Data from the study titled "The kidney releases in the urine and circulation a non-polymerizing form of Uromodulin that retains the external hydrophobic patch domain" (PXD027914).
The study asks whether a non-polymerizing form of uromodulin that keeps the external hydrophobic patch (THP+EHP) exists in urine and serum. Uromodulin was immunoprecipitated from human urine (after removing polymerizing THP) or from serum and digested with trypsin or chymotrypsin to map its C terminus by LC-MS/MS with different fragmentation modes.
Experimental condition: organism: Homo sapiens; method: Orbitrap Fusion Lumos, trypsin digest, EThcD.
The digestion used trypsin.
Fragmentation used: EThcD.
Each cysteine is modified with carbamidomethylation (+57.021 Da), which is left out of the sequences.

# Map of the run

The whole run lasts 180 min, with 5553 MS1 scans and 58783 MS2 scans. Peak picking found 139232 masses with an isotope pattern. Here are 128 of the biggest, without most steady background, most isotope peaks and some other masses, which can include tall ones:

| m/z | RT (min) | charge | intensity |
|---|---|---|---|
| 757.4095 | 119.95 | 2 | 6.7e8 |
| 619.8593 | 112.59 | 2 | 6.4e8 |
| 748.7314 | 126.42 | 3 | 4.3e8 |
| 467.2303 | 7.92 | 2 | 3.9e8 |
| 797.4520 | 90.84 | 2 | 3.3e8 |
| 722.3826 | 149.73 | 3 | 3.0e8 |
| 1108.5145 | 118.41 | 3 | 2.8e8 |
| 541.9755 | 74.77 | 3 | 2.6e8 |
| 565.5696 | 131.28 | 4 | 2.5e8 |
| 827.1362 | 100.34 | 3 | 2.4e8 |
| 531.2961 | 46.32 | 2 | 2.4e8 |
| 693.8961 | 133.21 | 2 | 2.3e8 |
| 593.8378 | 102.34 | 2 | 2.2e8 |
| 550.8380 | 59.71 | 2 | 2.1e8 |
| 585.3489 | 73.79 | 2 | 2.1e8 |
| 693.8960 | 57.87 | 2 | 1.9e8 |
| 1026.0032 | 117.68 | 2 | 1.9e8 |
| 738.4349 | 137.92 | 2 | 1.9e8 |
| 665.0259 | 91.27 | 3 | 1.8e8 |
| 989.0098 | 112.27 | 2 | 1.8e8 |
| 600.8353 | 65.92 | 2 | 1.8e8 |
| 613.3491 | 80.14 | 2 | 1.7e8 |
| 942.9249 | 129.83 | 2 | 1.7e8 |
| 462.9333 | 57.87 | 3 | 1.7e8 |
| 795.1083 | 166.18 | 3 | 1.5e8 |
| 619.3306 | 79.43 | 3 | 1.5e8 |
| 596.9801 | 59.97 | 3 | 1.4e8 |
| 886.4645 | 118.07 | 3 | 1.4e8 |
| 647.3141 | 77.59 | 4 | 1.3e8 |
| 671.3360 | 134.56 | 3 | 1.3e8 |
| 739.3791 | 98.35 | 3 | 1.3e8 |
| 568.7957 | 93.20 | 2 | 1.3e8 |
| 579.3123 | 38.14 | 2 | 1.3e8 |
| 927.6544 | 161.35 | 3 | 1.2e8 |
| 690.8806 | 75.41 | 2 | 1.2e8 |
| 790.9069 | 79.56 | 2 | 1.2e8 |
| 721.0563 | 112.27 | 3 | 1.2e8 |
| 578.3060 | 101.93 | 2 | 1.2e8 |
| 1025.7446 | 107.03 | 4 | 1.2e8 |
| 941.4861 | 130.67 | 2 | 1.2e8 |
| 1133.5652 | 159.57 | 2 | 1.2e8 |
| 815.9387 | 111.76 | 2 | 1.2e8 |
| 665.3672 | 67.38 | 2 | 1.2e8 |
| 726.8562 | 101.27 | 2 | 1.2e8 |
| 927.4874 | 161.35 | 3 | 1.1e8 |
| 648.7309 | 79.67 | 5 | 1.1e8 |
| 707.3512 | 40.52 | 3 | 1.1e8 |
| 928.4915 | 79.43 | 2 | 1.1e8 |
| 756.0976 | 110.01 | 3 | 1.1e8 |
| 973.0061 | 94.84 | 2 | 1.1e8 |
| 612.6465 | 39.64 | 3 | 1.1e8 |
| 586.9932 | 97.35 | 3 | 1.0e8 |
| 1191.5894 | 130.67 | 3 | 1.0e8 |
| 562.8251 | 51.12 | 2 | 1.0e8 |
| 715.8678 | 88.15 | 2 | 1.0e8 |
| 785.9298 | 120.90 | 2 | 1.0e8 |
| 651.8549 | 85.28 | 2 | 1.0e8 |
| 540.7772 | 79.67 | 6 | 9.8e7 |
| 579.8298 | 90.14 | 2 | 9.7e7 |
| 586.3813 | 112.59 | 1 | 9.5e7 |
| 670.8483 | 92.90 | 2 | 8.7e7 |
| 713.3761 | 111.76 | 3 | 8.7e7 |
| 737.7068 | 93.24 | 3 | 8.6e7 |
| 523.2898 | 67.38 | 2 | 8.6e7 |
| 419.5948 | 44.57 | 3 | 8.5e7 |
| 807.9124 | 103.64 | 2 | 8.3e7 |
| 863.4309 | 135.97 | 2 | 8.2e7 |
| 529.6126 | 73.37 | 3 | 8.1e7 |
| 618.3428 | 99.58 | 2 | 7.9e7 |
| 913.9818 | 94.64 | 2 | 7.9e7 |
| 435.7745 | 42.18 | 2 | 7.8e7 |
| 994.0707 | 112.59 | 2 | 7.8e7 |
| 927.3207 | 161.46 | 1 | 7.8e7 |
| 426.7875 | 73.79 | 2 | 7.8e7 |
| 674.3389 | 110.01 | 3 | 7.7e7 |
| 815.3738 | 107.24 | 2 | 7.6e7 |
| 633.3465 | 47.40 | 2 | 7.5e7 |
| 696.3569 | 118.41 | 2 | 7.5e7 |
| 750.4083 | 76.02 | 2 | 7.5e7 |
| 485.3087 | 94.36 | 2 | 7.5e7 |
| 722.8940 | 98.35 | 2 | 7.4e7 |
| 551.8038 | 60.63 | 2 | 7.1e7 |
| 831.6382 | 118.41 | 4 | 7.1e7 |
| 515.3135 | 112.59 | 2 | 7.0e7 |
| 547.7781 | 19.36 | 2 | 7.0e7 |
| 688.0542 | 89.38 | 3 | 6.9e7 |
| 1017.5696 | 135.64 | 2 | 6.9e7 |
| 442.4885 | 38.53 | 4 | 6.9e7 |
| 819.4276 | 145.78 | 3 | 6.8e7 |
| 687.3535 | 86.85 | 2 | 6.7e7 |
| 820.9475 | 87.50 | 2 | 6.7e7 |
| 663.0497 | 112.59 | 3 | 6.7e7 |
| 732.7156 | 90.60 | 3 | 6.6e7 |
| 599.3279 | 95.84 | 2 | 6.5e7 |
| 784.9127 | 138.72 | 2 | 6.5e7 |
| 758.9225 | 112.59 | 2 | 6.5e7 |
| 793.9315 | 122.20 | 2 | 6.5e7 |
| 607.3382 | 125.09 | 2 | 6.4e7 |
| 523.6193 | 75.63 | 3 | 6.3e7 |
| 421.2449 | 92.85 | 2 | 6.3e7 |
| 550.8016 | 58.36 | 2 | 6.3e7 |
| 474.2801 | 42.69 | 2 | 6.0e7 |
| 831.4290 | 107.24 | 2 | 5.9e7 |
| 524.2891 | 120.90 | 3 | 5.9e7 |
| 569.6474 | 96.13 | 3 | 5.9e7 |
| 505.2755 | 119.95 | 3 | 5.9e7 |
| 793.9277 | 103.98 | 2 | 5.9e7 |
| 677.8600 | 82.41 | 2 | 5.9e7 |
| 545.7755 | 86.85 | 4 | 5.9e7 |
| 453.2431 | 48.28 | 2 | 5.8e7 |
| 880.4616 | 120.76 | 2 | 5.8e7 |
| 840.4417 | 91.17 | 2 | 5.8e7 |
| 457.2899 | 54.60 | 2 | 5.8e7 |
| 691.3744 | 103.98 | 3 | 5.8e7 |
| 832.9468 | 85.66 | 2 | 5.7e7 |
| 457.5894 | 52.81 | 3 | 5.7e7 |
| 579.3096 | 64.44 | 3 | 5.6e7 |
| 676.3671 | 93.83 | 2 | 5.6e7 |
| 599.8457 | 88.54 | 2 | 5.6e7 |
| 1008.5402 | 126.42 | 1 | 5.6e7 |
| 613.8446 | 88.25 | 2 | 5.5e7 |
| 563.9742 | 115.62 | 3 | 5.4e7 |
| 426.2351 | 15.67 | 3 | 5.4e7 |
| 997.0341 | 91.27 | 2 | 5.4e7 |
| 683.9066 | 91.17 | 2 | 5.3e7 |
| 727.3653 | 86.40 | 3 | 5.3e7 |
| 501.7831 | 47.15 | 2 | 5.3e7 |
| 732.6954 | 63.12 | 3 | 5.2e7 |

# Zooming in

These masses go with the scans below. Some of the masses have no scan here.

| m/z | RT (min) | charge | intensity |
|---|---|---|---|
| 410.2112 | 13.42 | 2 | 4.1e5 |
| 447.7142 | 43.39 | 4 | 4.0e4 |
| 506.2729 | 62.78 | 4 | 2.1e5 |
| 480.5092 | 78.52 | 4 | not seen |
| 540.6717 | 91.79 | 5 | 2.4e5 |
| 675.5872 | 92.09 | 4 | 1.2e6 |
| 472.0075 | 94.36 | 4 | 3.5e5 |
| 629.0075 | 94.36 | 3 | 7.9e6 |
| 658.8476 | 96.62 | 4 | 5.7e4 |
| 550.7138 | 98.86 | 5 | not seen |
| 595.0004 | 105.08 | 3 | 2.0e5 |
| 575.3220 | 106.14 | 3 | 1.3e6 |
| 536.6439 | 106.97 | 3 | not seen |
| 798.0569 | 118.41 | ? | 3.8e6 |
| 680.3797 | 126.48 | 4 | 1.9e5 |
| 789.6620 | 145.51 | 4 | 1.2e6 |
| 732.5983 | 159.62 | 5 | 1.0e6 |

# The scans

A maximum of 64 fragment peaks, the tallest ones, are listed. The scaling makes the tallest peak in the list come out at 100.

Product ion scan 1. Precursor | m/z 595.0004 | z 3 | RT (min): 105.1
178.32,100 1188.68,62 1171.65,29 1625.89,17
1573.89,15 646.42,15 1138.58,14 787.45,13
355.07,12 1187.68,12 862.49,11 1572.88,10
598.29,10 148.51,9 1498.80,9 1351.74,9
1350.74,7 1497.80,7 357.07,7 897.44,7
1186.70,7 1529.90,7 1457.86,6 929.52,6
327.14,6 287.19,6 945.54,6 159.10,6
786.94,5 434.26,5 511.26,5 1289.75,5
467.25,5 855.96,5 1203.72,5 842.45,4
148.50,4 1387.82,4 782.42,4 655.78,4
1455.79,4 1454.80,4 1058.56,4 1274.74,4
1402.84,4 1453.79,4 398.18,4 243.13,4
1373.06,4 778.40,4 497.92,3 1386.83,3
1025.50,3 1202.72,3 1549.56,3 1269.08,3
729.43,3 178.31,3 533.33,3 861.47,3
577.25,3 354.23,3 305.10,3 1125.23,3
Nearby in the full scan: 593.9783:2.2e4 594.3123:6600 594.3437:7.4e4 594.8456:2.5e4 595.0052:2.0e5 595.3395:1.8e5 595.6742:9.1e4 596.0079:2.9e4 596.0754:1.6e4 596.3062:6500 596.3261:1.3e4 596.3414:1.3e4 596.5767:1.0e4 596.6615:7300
Peak identities: y10 1202.72, y11 +S 1289.75, y12 +L 1402.84, z1 +R 159.10, z2 +K 287.19, z3 +F 434.26, z4 +V 533.33, z5 +L 646.42, z10 1186.70, z12 +LS 1386.83, z13 +A 1457.86, z13(2+) 729.43, z14 +D 1572.88, z14(2+) 786.94, c3 +HGD 327.14, c4 +A 398.18, c5 +L 511.26, c6 +S 598.29, c8 +LA 782.42, c9 +D 897.44, c10 +Q 1025.50, c11 +I 1138.58, c13 +LV 1350.74, c14 +F 1497.80, c15 +K 1625.89, z11+H 1274.74, z12+H 1387.82, z14+H 1573.89, y10+i 1203.72, c13+i 1351.74, c14+i 1498.80
Proposed peptide: HGDALSLADQILVFKR
ID confidence: 99%
Runners-up: nothing close

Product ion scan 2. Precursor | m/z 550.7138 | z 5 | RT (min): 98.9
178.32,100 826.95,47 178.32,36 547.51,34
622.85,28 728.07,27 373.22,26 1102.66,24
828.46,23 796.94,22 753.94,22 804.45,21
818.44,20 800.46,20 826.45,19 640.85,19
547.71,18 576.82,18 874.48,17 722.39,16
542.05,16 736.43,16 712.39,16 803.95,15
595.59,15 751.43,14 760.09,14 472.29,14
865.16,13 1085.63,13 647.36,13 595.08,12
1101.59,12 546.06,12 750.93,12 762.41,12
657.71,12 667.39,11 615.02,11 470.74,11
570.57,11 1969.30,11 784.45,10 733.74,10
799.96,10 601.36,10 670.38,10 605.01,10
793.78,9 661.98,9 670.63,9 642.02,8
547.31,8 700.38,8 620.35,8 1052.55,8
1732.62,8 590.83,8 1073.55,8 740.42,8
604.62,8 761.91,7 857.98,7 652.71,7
Peak identities: y3 +TPR 373.22, y4 +V 472.29, y17(3+) 657.71, z11(2+) 622.85, z14(2+) +QLL 799.96, z22(3+) 828.46, b19(3+) 722.39, b20(3+) +L 760.09, c6 667.39, c10(2+) 576.82, c11(2+) +Q 640.85, c13(2+) +LL 753.94, c15(2+) +AH 857.98, c17(3+) +PQ 647.36, c19(3+) +IE 728.07, b8-H2O 874.48, prec-NH3(5+) 547.31
Proposed peptide: IHALNTELKDQLLAHPQIELVTPR
ID confidence: 90%
Runners-up: nothing close

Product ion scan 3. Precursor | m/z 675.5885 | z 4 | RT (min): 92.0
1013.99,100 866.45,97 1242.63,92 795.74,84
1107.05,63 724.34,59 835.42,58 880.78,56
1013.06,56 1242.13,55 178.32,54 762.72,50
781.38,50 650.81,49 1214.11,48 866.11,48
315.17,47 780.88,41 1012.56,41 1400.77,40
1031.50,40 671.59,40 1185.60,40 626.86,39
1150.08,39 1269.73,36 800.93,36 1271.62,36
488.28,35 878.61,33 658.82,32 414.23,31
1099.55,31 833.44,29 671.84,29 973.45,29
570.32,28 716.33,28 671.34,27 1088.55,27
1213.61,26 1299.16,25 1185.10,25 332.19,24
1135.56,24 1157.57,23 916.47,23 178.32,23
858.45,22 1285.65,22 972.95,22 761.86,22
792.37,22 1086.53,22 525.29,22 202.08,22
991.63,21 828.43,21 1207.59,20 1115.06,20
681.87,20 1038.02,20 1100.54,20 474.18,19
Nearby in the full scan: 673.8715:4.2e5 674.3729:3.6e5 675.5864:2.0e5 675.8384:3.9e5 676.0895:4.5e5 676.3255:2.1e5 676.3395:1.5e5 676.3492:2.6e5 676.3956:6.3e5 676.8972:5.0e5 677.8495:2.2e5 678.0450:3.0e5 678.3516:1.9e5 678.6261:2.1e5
Peak identities: y11(2+) 681.87, y23(2+) 1285.65, z14(2+) 835.42, z19(2+) 1099.55, z21(2+) +LD 1213.61, z22(2+) +G 1242.13, c9 916.47, c10 +D 1031.50, c15(2+) 792.37, c18(2+) +FVD 972.95, c21(2+) +LIK 1150.08, c22(2+) +D 1207.59, c23(2+) +Q 1271.62, internal LDGK 414.23, c18(2+)+i 973.45, z21(2+)+i 1214.11, z22(2+)+i 1242.63
Proposed peptide: EAGLDLDGKDEHGQTFVDLIKDQR
ID confidence: 99%
Runners-up: nothing close

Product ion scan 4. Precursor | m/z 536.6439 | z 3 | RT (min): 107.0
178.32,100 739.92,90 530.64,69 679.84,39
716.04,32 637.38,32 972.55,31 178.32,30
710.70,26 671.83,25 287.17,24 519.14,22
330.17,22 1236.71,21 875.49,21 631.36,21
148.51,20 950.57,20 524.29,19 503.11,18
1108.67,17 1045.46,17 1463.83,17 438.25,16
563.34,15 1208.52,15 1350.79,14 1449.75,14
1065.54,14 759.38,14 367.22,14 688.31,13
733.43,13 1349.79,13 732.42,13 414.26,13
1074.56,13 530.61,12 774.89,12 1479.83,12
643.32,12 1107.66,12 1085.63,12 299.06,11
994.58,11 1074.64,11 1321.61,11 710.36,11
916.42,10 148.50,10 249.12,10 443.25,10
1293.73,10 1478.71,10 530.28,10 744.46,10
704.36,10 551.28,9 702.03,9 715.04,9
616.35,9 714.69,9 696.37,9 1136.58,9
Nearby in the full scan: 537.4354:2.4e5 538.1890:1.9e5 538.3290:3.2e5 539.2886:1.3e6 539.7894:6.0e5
Peak identities: y5 631.36, y7 +PF 875.49, y7(2+) 438.25, z8 972.55, z9 +L 1085.63, z11 +AH 1293.73, z13 +AV 1463.83, z13(2+) 732.42, b7 733.43, b7(2+) 367.22, c5 524.29, c6 +L 637.38, c9 +IPF 994.58, c10 +I 1107.66, c11 +E 1236.71, c12 +L 1349.79, c13(2+) +E 739.92, prec-H2O(3+) 530.64, c12+i 1350.79
Proposed peptide: QAVAHLIPFIELEK
ID confidence: 99%
Runners-up: nothing close

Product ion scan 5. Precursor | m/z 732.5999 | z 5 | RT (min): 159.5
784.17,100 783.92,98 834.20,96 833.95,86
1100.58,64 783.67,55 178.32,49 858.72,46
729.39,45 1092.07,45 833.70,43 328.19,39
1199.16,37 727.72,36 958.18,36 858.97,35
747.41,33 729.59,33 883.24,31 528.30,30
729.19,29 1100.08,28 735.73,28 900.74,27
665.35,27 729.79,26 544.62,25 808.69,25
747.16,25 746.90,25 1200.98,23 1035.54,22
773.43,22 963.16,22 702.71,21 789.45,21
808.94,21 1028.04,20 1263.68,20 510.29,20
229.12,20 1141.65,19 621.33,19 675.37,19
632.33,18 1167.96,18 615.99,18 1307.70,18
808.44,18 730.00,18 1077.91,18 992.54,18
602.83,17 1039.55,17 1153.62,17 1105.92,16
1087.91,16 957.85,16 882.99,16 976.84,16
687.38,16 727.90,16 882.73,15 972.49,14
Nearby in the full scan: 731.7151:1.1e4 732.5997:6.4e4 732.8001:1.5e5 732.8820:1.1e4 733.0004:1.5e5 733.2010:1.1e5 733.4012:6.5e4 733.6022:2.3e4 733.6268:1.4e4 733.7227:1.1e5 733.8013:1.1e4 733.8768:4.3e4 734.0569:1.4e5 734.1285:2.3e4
Peak identities: y16(3+) 621.33, y18(3+) +PF 702.71, y19(3+) +V 735.73, y20(3+) +I 773.43, z11(2+) 632.33, z14(3+) +RPD 544.62, z16(3+) +TL 615.99, z25(3+) 957.85, z29(3+) 1105.92, b2 +DL 229.12, b3 +V 328.19, b5 +TV 528.30, b6 +F 675.37, c7 789.45, c20(2+) 1141.65, c21(2+) +D 1199.16, c26(3+) 992.54, c31(3+) 1167.96, b5-H2O 510.29, prec-NH3(5+) 729.19, prec-NH3(5+)+i 729.39, prec-NH3(5+)+2i 729.59, prec-NH3(5+)+3i 729.79, z25(3+)+i 958.18
Proposed peptide: DLVTVFPEVVNQIVPFTLRPDESKPHGIDIQR
ID confidence: 90%
Runners-up: nothing close

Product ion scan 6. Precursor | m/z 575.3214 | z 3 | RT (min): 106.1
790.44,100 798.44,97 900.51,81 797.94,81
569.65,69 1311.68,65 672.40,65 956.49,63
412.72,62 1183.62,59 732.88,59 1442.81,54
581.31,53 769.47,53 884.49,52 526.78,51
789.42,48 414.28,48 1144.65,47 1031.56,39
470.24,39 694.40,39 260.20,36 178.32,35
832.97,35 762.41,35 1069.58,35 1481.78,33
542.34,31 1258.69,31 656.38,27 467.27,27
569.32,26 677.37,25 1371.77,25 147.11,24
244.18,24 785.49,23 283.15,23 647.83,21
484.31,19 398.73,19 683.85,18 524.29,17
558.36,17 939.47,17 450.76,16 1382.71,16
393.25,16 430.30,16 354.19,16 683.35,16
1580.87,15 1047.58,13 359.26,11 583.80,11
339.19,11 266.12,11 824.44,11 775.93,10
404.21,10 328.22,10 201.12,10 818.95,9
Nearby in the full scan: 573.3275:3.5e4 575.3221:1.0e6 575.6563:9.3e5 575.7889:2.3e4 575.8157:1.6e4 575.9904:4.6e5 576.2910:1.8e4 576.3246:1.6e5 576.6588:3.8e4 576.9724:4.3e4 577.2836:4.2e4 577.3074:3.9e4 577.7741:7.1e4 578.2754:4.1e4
Peak identities: y1 +K 147.11, y2 +L 260.20, y3 +V 359.26, y4 +A 430.30, y5 +Q 558.36, y6 +N 672.40, y7 +L 785.49, y7(2+) 393.25, y8 +D 900.51, y8(2+) 450.76, y9 +F 1047.58, y9(2+) 524.29, z2 +LK 244.18, z4 +AV 414.28, z5 +Q 542.34, z6 +N 656.38, z7 +L 769.47, z8 +D 884.49, z9 +F 1031.56, z10 +L 1144.65, z11 +N 1258.69, z12 +L 1371.77, z13 +A 1442.81, z14(2+) +H 790.44, z15(2+) +G 818.95, b3 +AGH 266.12, b7 677.37, b7(2+) 339.19, b8 +F 824.44, b8(2+) 412.72, b9 +D 939.47, b9(2+) 470.24, b10(2+) +L 526.78, b11(2+) +N 583.80, b12(2+) +Q 647.83, b13(2+) +A 683.35, b14(2+) +V 732.88, b15(2+) +L 789.42, c3 +AGH 283.15, c4 +A 354.19, c5 +L 467.27, c6 +N 581.31, c7 +L 694.40, c9 +FD 956.49, c10 +L 1069.58, c11 +N 1183.62, c12 +Q 1311.68, c13 +A 1382.71, c14 +V 1481.78, c15(2+) +L 797.94, z14+H 1580.87, b8-NH3(2+) 404.21, prec-H2O(3+) 569.32, prec-NH3(3+) 569.65, b13(2+)+i 683.85, c15(2+)+i 798.44
Proposed peptide: AGHALNLFDLNQAVLK
ID confidence: 99%
Runners-up: nothing close

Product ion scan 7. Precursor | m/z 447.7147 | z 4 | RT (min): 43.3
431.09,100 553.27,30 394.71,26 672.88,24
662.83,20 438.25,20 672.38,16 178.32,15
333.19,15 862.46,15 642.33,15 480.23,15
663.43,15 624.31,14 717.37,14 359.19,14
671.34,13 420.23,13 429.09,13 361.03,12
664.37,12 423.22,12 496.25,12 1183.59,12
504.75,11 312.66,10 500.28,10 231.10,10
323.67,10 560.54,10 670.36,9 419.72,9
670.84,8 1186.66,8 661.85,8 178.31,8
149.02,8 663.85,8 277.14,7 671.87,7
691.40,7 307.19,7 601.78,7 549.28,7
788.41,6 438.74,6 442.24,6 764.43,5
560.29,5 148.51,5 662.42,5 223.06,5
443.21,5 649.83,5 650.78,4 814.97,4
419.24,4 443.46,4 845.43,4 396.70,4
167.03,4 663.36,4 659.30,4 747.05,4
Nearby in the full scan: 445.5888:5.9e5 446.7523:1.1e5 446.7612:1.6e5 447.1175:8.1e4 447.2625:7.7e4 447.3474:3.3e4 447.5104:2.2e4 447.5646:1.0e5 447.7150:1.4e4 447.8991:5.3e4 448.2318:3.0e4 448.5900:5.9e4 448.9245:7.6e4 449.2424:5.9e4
Peak identities: b11(2+) 650.78, c10(2+) 601.78, c11(2+) +D 659.30, prec-H2O(4+) 443.21, prec-NH3(4+) 443.46
Proposed peptide: FEAHHGIEYTDEALR
ID confidence: 60%
Runners-up: nothing close
Further peaks fit a co-eluting peptide: KCLFPAAGYGTR (3+), giving y3 333.19, y4 496.25, b4 549.28, y5 553.27, y6 624.31, b6 717.37, b7 788.41, b8 845.43

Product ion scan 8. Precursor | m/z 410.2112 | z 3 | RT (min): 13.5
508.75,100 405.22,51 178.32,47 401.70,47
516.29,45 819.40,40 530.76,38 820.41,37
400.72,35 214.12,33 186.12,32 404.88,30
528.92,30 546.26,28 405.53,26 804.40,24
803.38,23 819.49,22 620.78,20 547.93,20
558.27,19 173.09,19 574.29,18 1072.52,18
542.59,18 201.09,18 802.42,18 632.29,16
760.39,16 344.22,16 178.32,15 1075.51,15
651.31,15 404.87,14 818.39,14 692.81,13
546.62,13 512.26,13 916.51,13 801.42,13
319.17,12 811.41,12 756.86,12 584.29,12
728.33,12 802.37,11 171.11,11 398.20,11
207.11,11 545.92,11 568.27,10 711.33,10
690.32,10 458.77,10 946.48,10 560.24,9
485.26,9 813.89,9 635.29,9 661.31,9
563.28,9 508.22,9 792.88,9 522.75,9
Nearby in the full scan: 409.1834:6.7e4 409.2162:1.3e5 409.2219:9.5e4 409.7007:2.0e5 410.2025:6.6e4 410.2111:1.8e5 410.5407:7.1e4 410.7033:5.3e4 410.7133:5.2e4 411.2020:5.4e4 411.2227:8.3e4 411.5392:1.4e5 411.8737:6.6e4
Peak identities: no assignments
Proposed peptide: not identified

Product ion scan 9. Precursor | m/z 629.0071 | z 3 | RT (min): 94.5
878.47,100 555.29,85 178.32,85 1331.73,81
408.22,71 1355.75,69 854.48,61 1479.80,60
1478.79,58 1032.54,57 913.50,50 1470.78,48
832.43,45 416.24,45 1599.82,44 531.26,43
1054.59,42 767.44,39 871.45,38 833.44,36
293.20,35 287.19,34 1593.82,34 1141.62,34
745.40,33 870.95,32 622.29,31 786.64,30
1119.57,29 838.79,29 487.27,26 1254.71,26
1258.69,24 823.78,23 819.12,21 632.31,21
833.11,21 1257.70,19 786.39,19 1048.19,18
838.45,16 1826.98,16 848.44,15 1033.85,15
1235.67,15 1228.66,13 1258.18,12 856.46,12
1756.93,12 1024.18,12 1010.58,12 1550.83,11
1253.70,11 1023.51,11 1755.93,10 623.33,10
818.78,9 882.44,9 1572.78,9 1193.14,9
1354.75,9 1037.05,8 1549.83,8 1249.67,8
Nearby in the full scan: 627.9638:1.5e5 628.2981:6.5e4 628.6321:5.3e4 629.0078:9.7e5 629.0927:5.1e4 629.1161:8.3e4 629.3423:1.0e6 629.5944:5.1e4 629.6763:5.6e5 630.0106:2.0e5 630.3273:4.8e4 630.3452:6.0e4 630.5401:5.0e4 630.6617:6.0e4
Peak identities: y7 848.44, z2 +RK 287.19, z3 +E 416.24, z4 +D 531.26, z5 +T 632.31, z6 +I 745.40, z7 +S 832.43, z9 +SL 1032.54, z10 +S 1119.57, z12 +LV 1331.73, z13 +F 1478.79, z14 +D 1593.82, z15(2+) +F 870.95, c2 +KF 293.20, c3 +D 408.22, c4 +F 555.29, c6 +LV 767.44, c7 +S 854.48, c9 +SL 1054.59, c10 +S 1141.62, c11 +I 1254.71, c12 +T 1355.75, c13 +D 1470.78, c14 +E 1599.82, c15 +R 1755.93, c15(2+) 878.47, z13+H 1479.80, c11-H 1253.70, c12-H 1354.75, prec-NH3(3+) 623.33, z15(2+)+i 871.45, c15+i 1756.93
Proposed peptide: KFDFLVSSLSITDERK
ID confidence: 99%
Runners-up: nothing close

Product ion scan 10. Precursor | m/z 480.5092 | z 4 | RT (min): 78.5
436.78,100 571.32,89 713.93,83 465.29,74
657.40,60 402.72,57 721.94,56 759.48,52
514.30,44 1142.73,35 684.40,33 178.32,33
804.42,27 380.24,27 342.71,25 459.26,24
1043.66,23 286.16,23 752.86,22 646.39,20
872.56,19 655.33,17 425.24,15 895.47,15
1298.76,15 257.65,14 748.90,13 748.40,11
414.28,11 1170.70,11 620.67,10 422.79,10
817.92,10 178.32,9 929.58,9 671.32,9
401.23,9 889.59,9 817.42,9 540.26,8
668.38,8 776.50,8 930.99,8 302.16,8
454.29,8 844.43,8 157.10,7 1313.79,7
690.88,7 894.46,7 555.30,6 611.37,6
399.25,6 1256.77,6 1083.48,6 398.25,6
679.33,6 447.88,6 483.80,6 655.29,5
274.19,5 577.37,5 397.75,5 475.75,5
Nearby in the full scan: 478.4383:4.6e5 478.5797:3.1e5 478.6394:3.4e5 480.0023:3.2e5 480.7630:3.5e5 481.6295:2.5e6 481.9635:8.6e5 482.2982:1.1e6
Peak identities: z5 611.37, z8(2+) +ELL 483.80, z12(2+) 690.88, z13(2+) +D 748.40, c3 +HRN 425.24, c4 +D 540.26, c5 +D 655.29, c9 1083.48, c11(2+) +LL 655.33, c14(2+) +NPL 817.42, c15(2+) +R 895.47, y14-H2O(2+) 804.42, z13(2+)+i 748.90, c14(2+)+i 817.92
Proposed peptide: HRNDDALDELLNPLRK
ID confidence: 85%
Runners-up: nothing close

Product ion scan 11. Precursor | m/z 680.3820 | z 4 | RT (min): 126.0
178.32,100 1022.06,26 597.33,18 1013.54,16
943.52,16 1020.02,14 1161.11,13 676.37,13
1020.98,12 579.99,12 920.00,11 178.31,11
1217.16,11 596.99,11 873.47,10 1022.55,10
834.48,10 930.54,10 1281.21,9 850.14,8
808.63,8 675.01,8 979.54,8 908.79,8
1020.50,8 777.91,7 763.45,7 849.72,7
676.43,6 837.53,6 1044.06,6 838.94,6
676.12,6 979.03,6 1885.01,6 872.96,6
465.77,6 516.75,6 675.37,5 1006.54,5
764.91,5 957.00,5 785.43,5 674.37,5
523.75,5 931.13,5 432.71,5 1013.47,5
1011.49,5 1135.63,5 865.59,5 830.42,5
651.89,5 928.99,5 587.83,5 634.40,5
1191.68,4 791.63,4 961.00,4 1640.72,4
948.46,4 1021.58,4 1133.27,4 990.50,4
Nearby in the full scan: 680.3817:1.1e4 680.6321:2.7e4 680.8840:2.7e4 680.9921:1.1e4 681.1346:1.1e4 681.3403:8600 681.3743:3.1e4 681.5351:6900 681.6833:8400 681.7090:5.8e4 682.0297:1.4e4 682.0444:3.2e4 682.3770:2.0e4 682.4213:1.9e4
Peak identities: y15(3+) 596.99, y22(3+) 850.14, z5 676.43, z13(2+) 764.91, z16(2+) +LPF 943.52, z17(2+) +A 979.03, b9 930.54, b9(2+) 465.77, b11(2+) +PF 587.83, c6 634.40, c7 +E 763.45, c8 +A 834.48, c11 +LPF 1191.68, c16(2+) 872.96, c19(2+) +GLE 1022.55, c21(2+) +II 1135.63, c22(2+) +Y 1217.16, c23(2+) +K 1281.21, y16-NH3 1885.01, prec-NH3(4+) 676.12, y15(3+)+i 597.33, prec-NH3(4+)+i 676.37, z17(2+)+i 979.54
Proposed peptide: AVVLHPEALPFNEPVNGLEIIYKR
ID confidence: 90%
Runners-up: nothing close

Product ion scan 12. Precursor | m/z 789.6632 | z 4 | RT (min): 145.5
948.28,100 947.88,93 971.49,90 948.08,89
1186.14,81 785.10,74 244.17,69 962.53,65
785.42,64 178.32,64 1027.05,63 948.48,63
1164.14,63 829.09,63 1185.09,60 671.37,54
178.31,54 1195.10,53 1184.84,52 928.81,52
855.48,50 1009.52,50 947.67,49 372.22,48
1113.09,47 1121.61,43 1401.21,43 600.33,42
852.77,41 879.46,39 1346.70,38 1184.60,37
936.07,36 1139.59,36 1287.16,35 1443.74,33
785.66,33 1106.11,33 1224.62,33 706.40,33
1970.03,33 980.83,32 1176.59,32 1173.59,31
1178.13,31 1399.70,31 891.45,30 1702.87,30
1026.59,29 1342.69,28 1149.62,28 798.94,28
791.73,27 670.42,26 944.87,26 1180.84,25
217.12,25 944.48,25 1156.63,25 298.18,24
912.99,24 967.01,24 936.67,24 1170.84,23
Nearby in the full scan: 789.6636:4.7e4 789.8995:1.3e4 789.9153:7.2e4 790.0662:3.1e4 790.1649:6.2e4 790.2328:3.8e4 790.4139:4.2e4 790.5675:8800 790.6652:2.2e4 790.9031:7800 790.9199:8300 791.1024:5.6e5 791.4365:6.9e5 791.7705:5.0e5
Peak identities: y2 +PK 244.17, y3 +Q 372.22, y5 +DL 600.33, y6 +A 671.37, y11 1156.63, z18(2+) 967.01, z21(2+) +TPF 1139.59, z25(2+) 1399.70, b22(3+) 829.09, b23(3+) +A 852.77, b25(3+) +DL 928.81, b26(3+) +Q 971.49, c7 879.46, c10 +TPF 1224.62, c21(2+) 1195.10, c23(2+) +LA 1287.16, c25(2+) +DL 1401.21, c27(3+) +QP 1009.52
Proposed peptide: NKVDIYETPFDNLHVITATAELADLQPK
ID confidence: 90%
Runners-up: nothing close

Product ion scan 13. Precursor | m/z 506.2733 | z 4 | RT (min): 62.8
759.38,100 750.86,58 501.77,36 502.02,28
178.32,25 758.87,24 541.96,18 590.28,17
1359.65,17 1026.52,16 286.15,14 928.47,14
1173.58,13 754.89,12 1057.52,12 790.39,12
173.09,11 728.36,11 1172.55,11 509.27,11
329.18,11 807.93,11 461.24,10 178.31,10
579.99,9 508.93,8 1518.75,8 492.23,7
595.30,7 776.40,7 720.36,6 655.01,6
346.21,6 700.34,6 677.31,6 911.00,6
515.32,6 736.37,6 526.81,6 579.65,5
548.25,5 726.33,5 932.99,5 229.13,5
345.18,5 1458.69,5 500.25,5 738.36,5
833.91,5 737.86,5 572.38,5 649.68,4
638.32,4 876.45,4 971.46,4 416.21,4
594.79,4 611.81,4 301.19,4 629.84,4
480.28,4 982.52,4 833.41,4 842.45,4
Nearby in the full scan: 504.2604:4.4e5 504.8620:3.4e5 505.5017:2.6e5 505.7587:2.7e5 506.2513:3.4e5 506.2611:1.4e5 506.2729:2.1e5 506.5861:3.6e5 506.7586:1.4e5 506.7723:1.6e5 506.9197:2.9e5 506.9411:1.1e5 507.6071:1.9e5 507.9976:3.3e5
Peak identities: y13(3+) 508.93, y14(3+) +V 541.96, y15(3+) +I 579.65, z8 971.46, z13(2+) 754.89, c5 515.32, c10(2+) 526.81, c15(2+) 807.93, c16(2+) +H 876.45, c17(2+) +L 932.99, b5-H2O 480.28, prec-H2O(4+) 501.77, prec-NH3(4+) 502.02, y13(3+)+i 509.27, y15(3+)+i 579.99
Proposed peptide: EGVIVRPVANYGMPNHLR
ID confidence: 90%
Runners-up: nothing close

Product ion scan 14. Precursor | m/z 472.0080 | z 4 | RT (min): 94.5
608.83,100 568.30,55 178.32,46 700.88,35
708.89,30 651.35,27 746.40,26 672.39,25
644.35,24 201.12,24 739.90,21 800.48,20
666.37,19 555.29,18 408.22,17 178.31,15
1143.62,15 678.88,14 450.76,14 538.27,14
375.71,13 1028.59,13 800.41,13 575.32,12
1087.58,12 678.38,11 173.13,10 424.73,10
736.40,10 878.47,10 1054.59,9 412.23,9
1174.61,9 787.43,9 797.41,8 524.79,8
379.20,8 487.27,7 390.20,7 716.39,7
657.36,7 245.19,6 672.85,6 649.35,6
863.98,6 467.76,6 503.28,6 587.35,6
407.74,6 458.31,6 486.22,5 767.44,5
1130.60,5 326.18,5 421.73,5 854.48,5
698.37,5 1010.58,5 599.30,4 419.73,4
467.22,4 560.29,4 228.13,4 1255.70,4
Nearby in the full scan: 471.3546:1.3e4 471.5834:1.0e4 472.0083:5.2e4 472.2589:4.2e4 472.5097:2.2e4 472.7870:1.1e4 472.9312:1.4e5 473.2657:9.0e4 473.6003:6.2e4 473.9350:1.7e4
The same neutral mass as scan 9, in a different charge state and at about the same time. Shared peaks include that scan's c3, c4, c6, c7, c9 and c15(2+).
Peak identities: y7(2+) 424.73, y9(2+) +SL 524.79, y10(2+) +S 568.30, y10(3+) 379.20, y11(3+) +V 412.23, z10(2+) 560.29, z12(2+) +LV 666.37, z13(2+) +F 739.90, z14(2+) +D 797.41, b4 538.27, b5 +L 651.35, b5(2+) 326.18, b6(2+) +V 375.71, c3 +KFD 408.22, c4 +F 555.29, c6 +LV 767.44, c7 +S 854.48, c9 +SL 1054.59, c12(2+) +SIT 678.38, c14(2+) +DE 800.41, c15(2+) +R 878.47, y11-H2O(2+) 608.83, z6+H 746.40, internal SL-CO 173.13, internal SL 201.12, c12(2+)+i 678.88
Proposed peptide: KFDFLVSSLSITDERK
ID confidence: 99%
Runners-up: nothing close

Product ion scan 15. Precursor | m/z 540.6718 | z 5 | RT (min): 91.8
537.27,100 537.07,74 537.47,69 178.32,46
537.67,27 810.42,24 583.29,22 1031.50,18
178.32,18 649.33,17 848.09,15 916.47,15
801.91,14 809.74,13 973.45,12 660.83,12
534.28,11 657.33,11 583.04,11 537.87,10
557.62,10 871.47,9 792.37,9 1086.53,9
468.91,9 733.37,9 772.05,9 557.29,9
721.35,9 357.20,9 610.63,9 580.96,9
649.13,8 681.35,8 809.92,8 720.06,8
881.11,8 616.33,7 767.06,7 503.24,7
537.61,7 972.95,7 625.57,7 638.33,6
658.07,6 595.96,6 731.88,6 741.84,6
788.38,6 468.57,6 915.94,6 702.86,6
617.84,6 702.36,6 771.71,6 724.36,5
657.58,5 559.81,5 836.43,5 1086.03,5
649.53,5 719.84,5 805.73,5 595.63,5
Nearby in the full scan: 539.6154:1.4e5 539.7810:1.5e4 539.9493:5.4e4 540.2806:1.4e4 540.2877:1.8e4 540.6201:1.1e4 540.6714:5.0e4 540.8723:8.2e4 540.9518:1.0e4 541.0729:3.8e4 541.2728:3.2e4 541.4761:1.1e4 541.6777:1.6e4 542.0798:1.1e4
Same neutral mass as scan 3, at another charge and at about the same time. The peaks in common include that scan's c9, c10, c15(2+) and c18(2+).
Peak identities: y10(2+) 617.84, z7 871.47, z14(3+) 557.29, z15(3+) +D 595.63, z16(3+) +K 638.33, z17(3+) +G 657.33, z19(3+) +LD 733.37, z20(3+) +D 771.71, c5 503.24, c6 +L 616.33, c8 +DG 788.38, c9 +K 916.47, c10 +D 1031.50, c14(2+) 741.84, c15(2+) +T 792.37, c17(3+) +FV 610.63, c18(2+) +D 972.95, c20(2+) +LI 1086.03, c20(3+) 724.36, c21(3+) +K 767.06, c23(3+) +DQ 848.09, prec-H2O(5+) 537.07, prec-NH3(5+) 537.27, prec-NH3(5+)+i 537.47, prec-NH3(5+)+2i 537.67, prec-NH3(5+)+3i 537.87, z14(3+)+i 557.62, z15(3+)+i 595.96, z20(3+)+i 772.05, c18(2+)+i 973.45, c20(2+)+i 1086.53
Proposed peptide: EAGLDLDGKDEHGQTFVDLIKDQR
ID confidence: 99%
Runners-up: nothing close

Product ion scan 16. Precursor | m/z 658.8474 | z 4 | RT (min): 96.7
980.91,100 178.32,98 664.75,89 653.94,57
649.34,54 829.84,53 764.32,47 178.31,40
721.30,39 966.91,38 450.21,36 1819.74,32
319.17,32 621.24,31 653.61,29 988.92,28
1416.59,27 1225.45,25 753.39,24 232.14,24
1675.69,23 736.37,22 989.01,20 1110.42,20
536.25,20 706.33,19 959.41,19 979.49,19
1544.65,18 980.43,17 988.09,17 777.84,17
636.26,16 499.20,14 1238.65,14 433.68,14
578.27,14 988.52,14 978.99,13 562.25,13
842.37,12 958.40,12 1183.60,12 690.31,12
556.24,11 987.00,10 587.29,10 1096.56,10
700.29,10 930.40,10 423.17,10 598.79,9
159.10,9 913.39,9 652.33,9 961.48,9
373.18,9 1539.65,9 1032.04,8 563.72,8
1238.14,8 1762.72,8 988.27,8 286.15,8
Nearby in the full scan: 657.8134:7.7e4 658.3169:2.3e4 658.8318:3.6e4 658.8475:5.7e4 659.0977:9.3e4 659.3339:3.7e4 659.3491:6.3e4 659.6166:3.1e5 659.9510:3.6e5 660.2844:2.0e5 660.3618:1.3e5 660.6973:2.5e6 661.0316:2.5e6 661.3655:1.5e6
Peak identities: no assignments
Proposed peptide: no reliable match

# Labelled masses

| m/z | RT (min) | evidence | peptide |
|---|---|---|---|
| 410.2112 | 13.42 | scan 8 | unlabelled |
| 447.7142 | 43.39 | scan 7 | FEAHHGIEYTDEALR (uncertain) |
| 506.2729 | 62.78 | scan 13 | EGVIVRPVANYGMPNHLR |
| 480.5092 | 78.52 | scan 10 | HRNDDALDELLNPLRK |
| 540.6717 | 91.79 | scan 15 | EAGLDLDGKDEHGQTFVDLIKDQR |
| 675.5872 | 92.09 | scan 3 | EAGLDLDGKDEHGQTFVDLIKDQR |
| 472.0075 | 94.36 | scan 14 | KFDFLVSSLSITDERK |
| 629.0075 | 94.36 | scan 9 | KFDFLVSSLSITDERK |
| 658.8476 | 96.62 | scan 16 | unlabelled |
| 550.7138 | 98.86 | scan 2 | IHALNTELKDQLLAHPQIELVTPR |
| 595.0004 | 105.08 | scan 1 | HGDALSLADQILVFKR |
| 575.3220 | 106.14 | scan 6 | AGHALNLFDLNQAVLK |
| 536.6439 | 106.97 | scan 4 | QAVAHLIPFIELEK |
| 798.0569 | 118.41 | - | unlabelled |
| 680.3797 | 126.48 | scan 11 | AVVLHPEALPFNEPVNGLEIIYKR |
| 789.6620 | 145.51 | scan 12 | NKVDIYETPFDNLHVITATAELADLQPK |
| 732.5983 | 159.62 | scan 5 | DLVTVFPEVVNQIVPFTLRPDESKPHGIDIQR |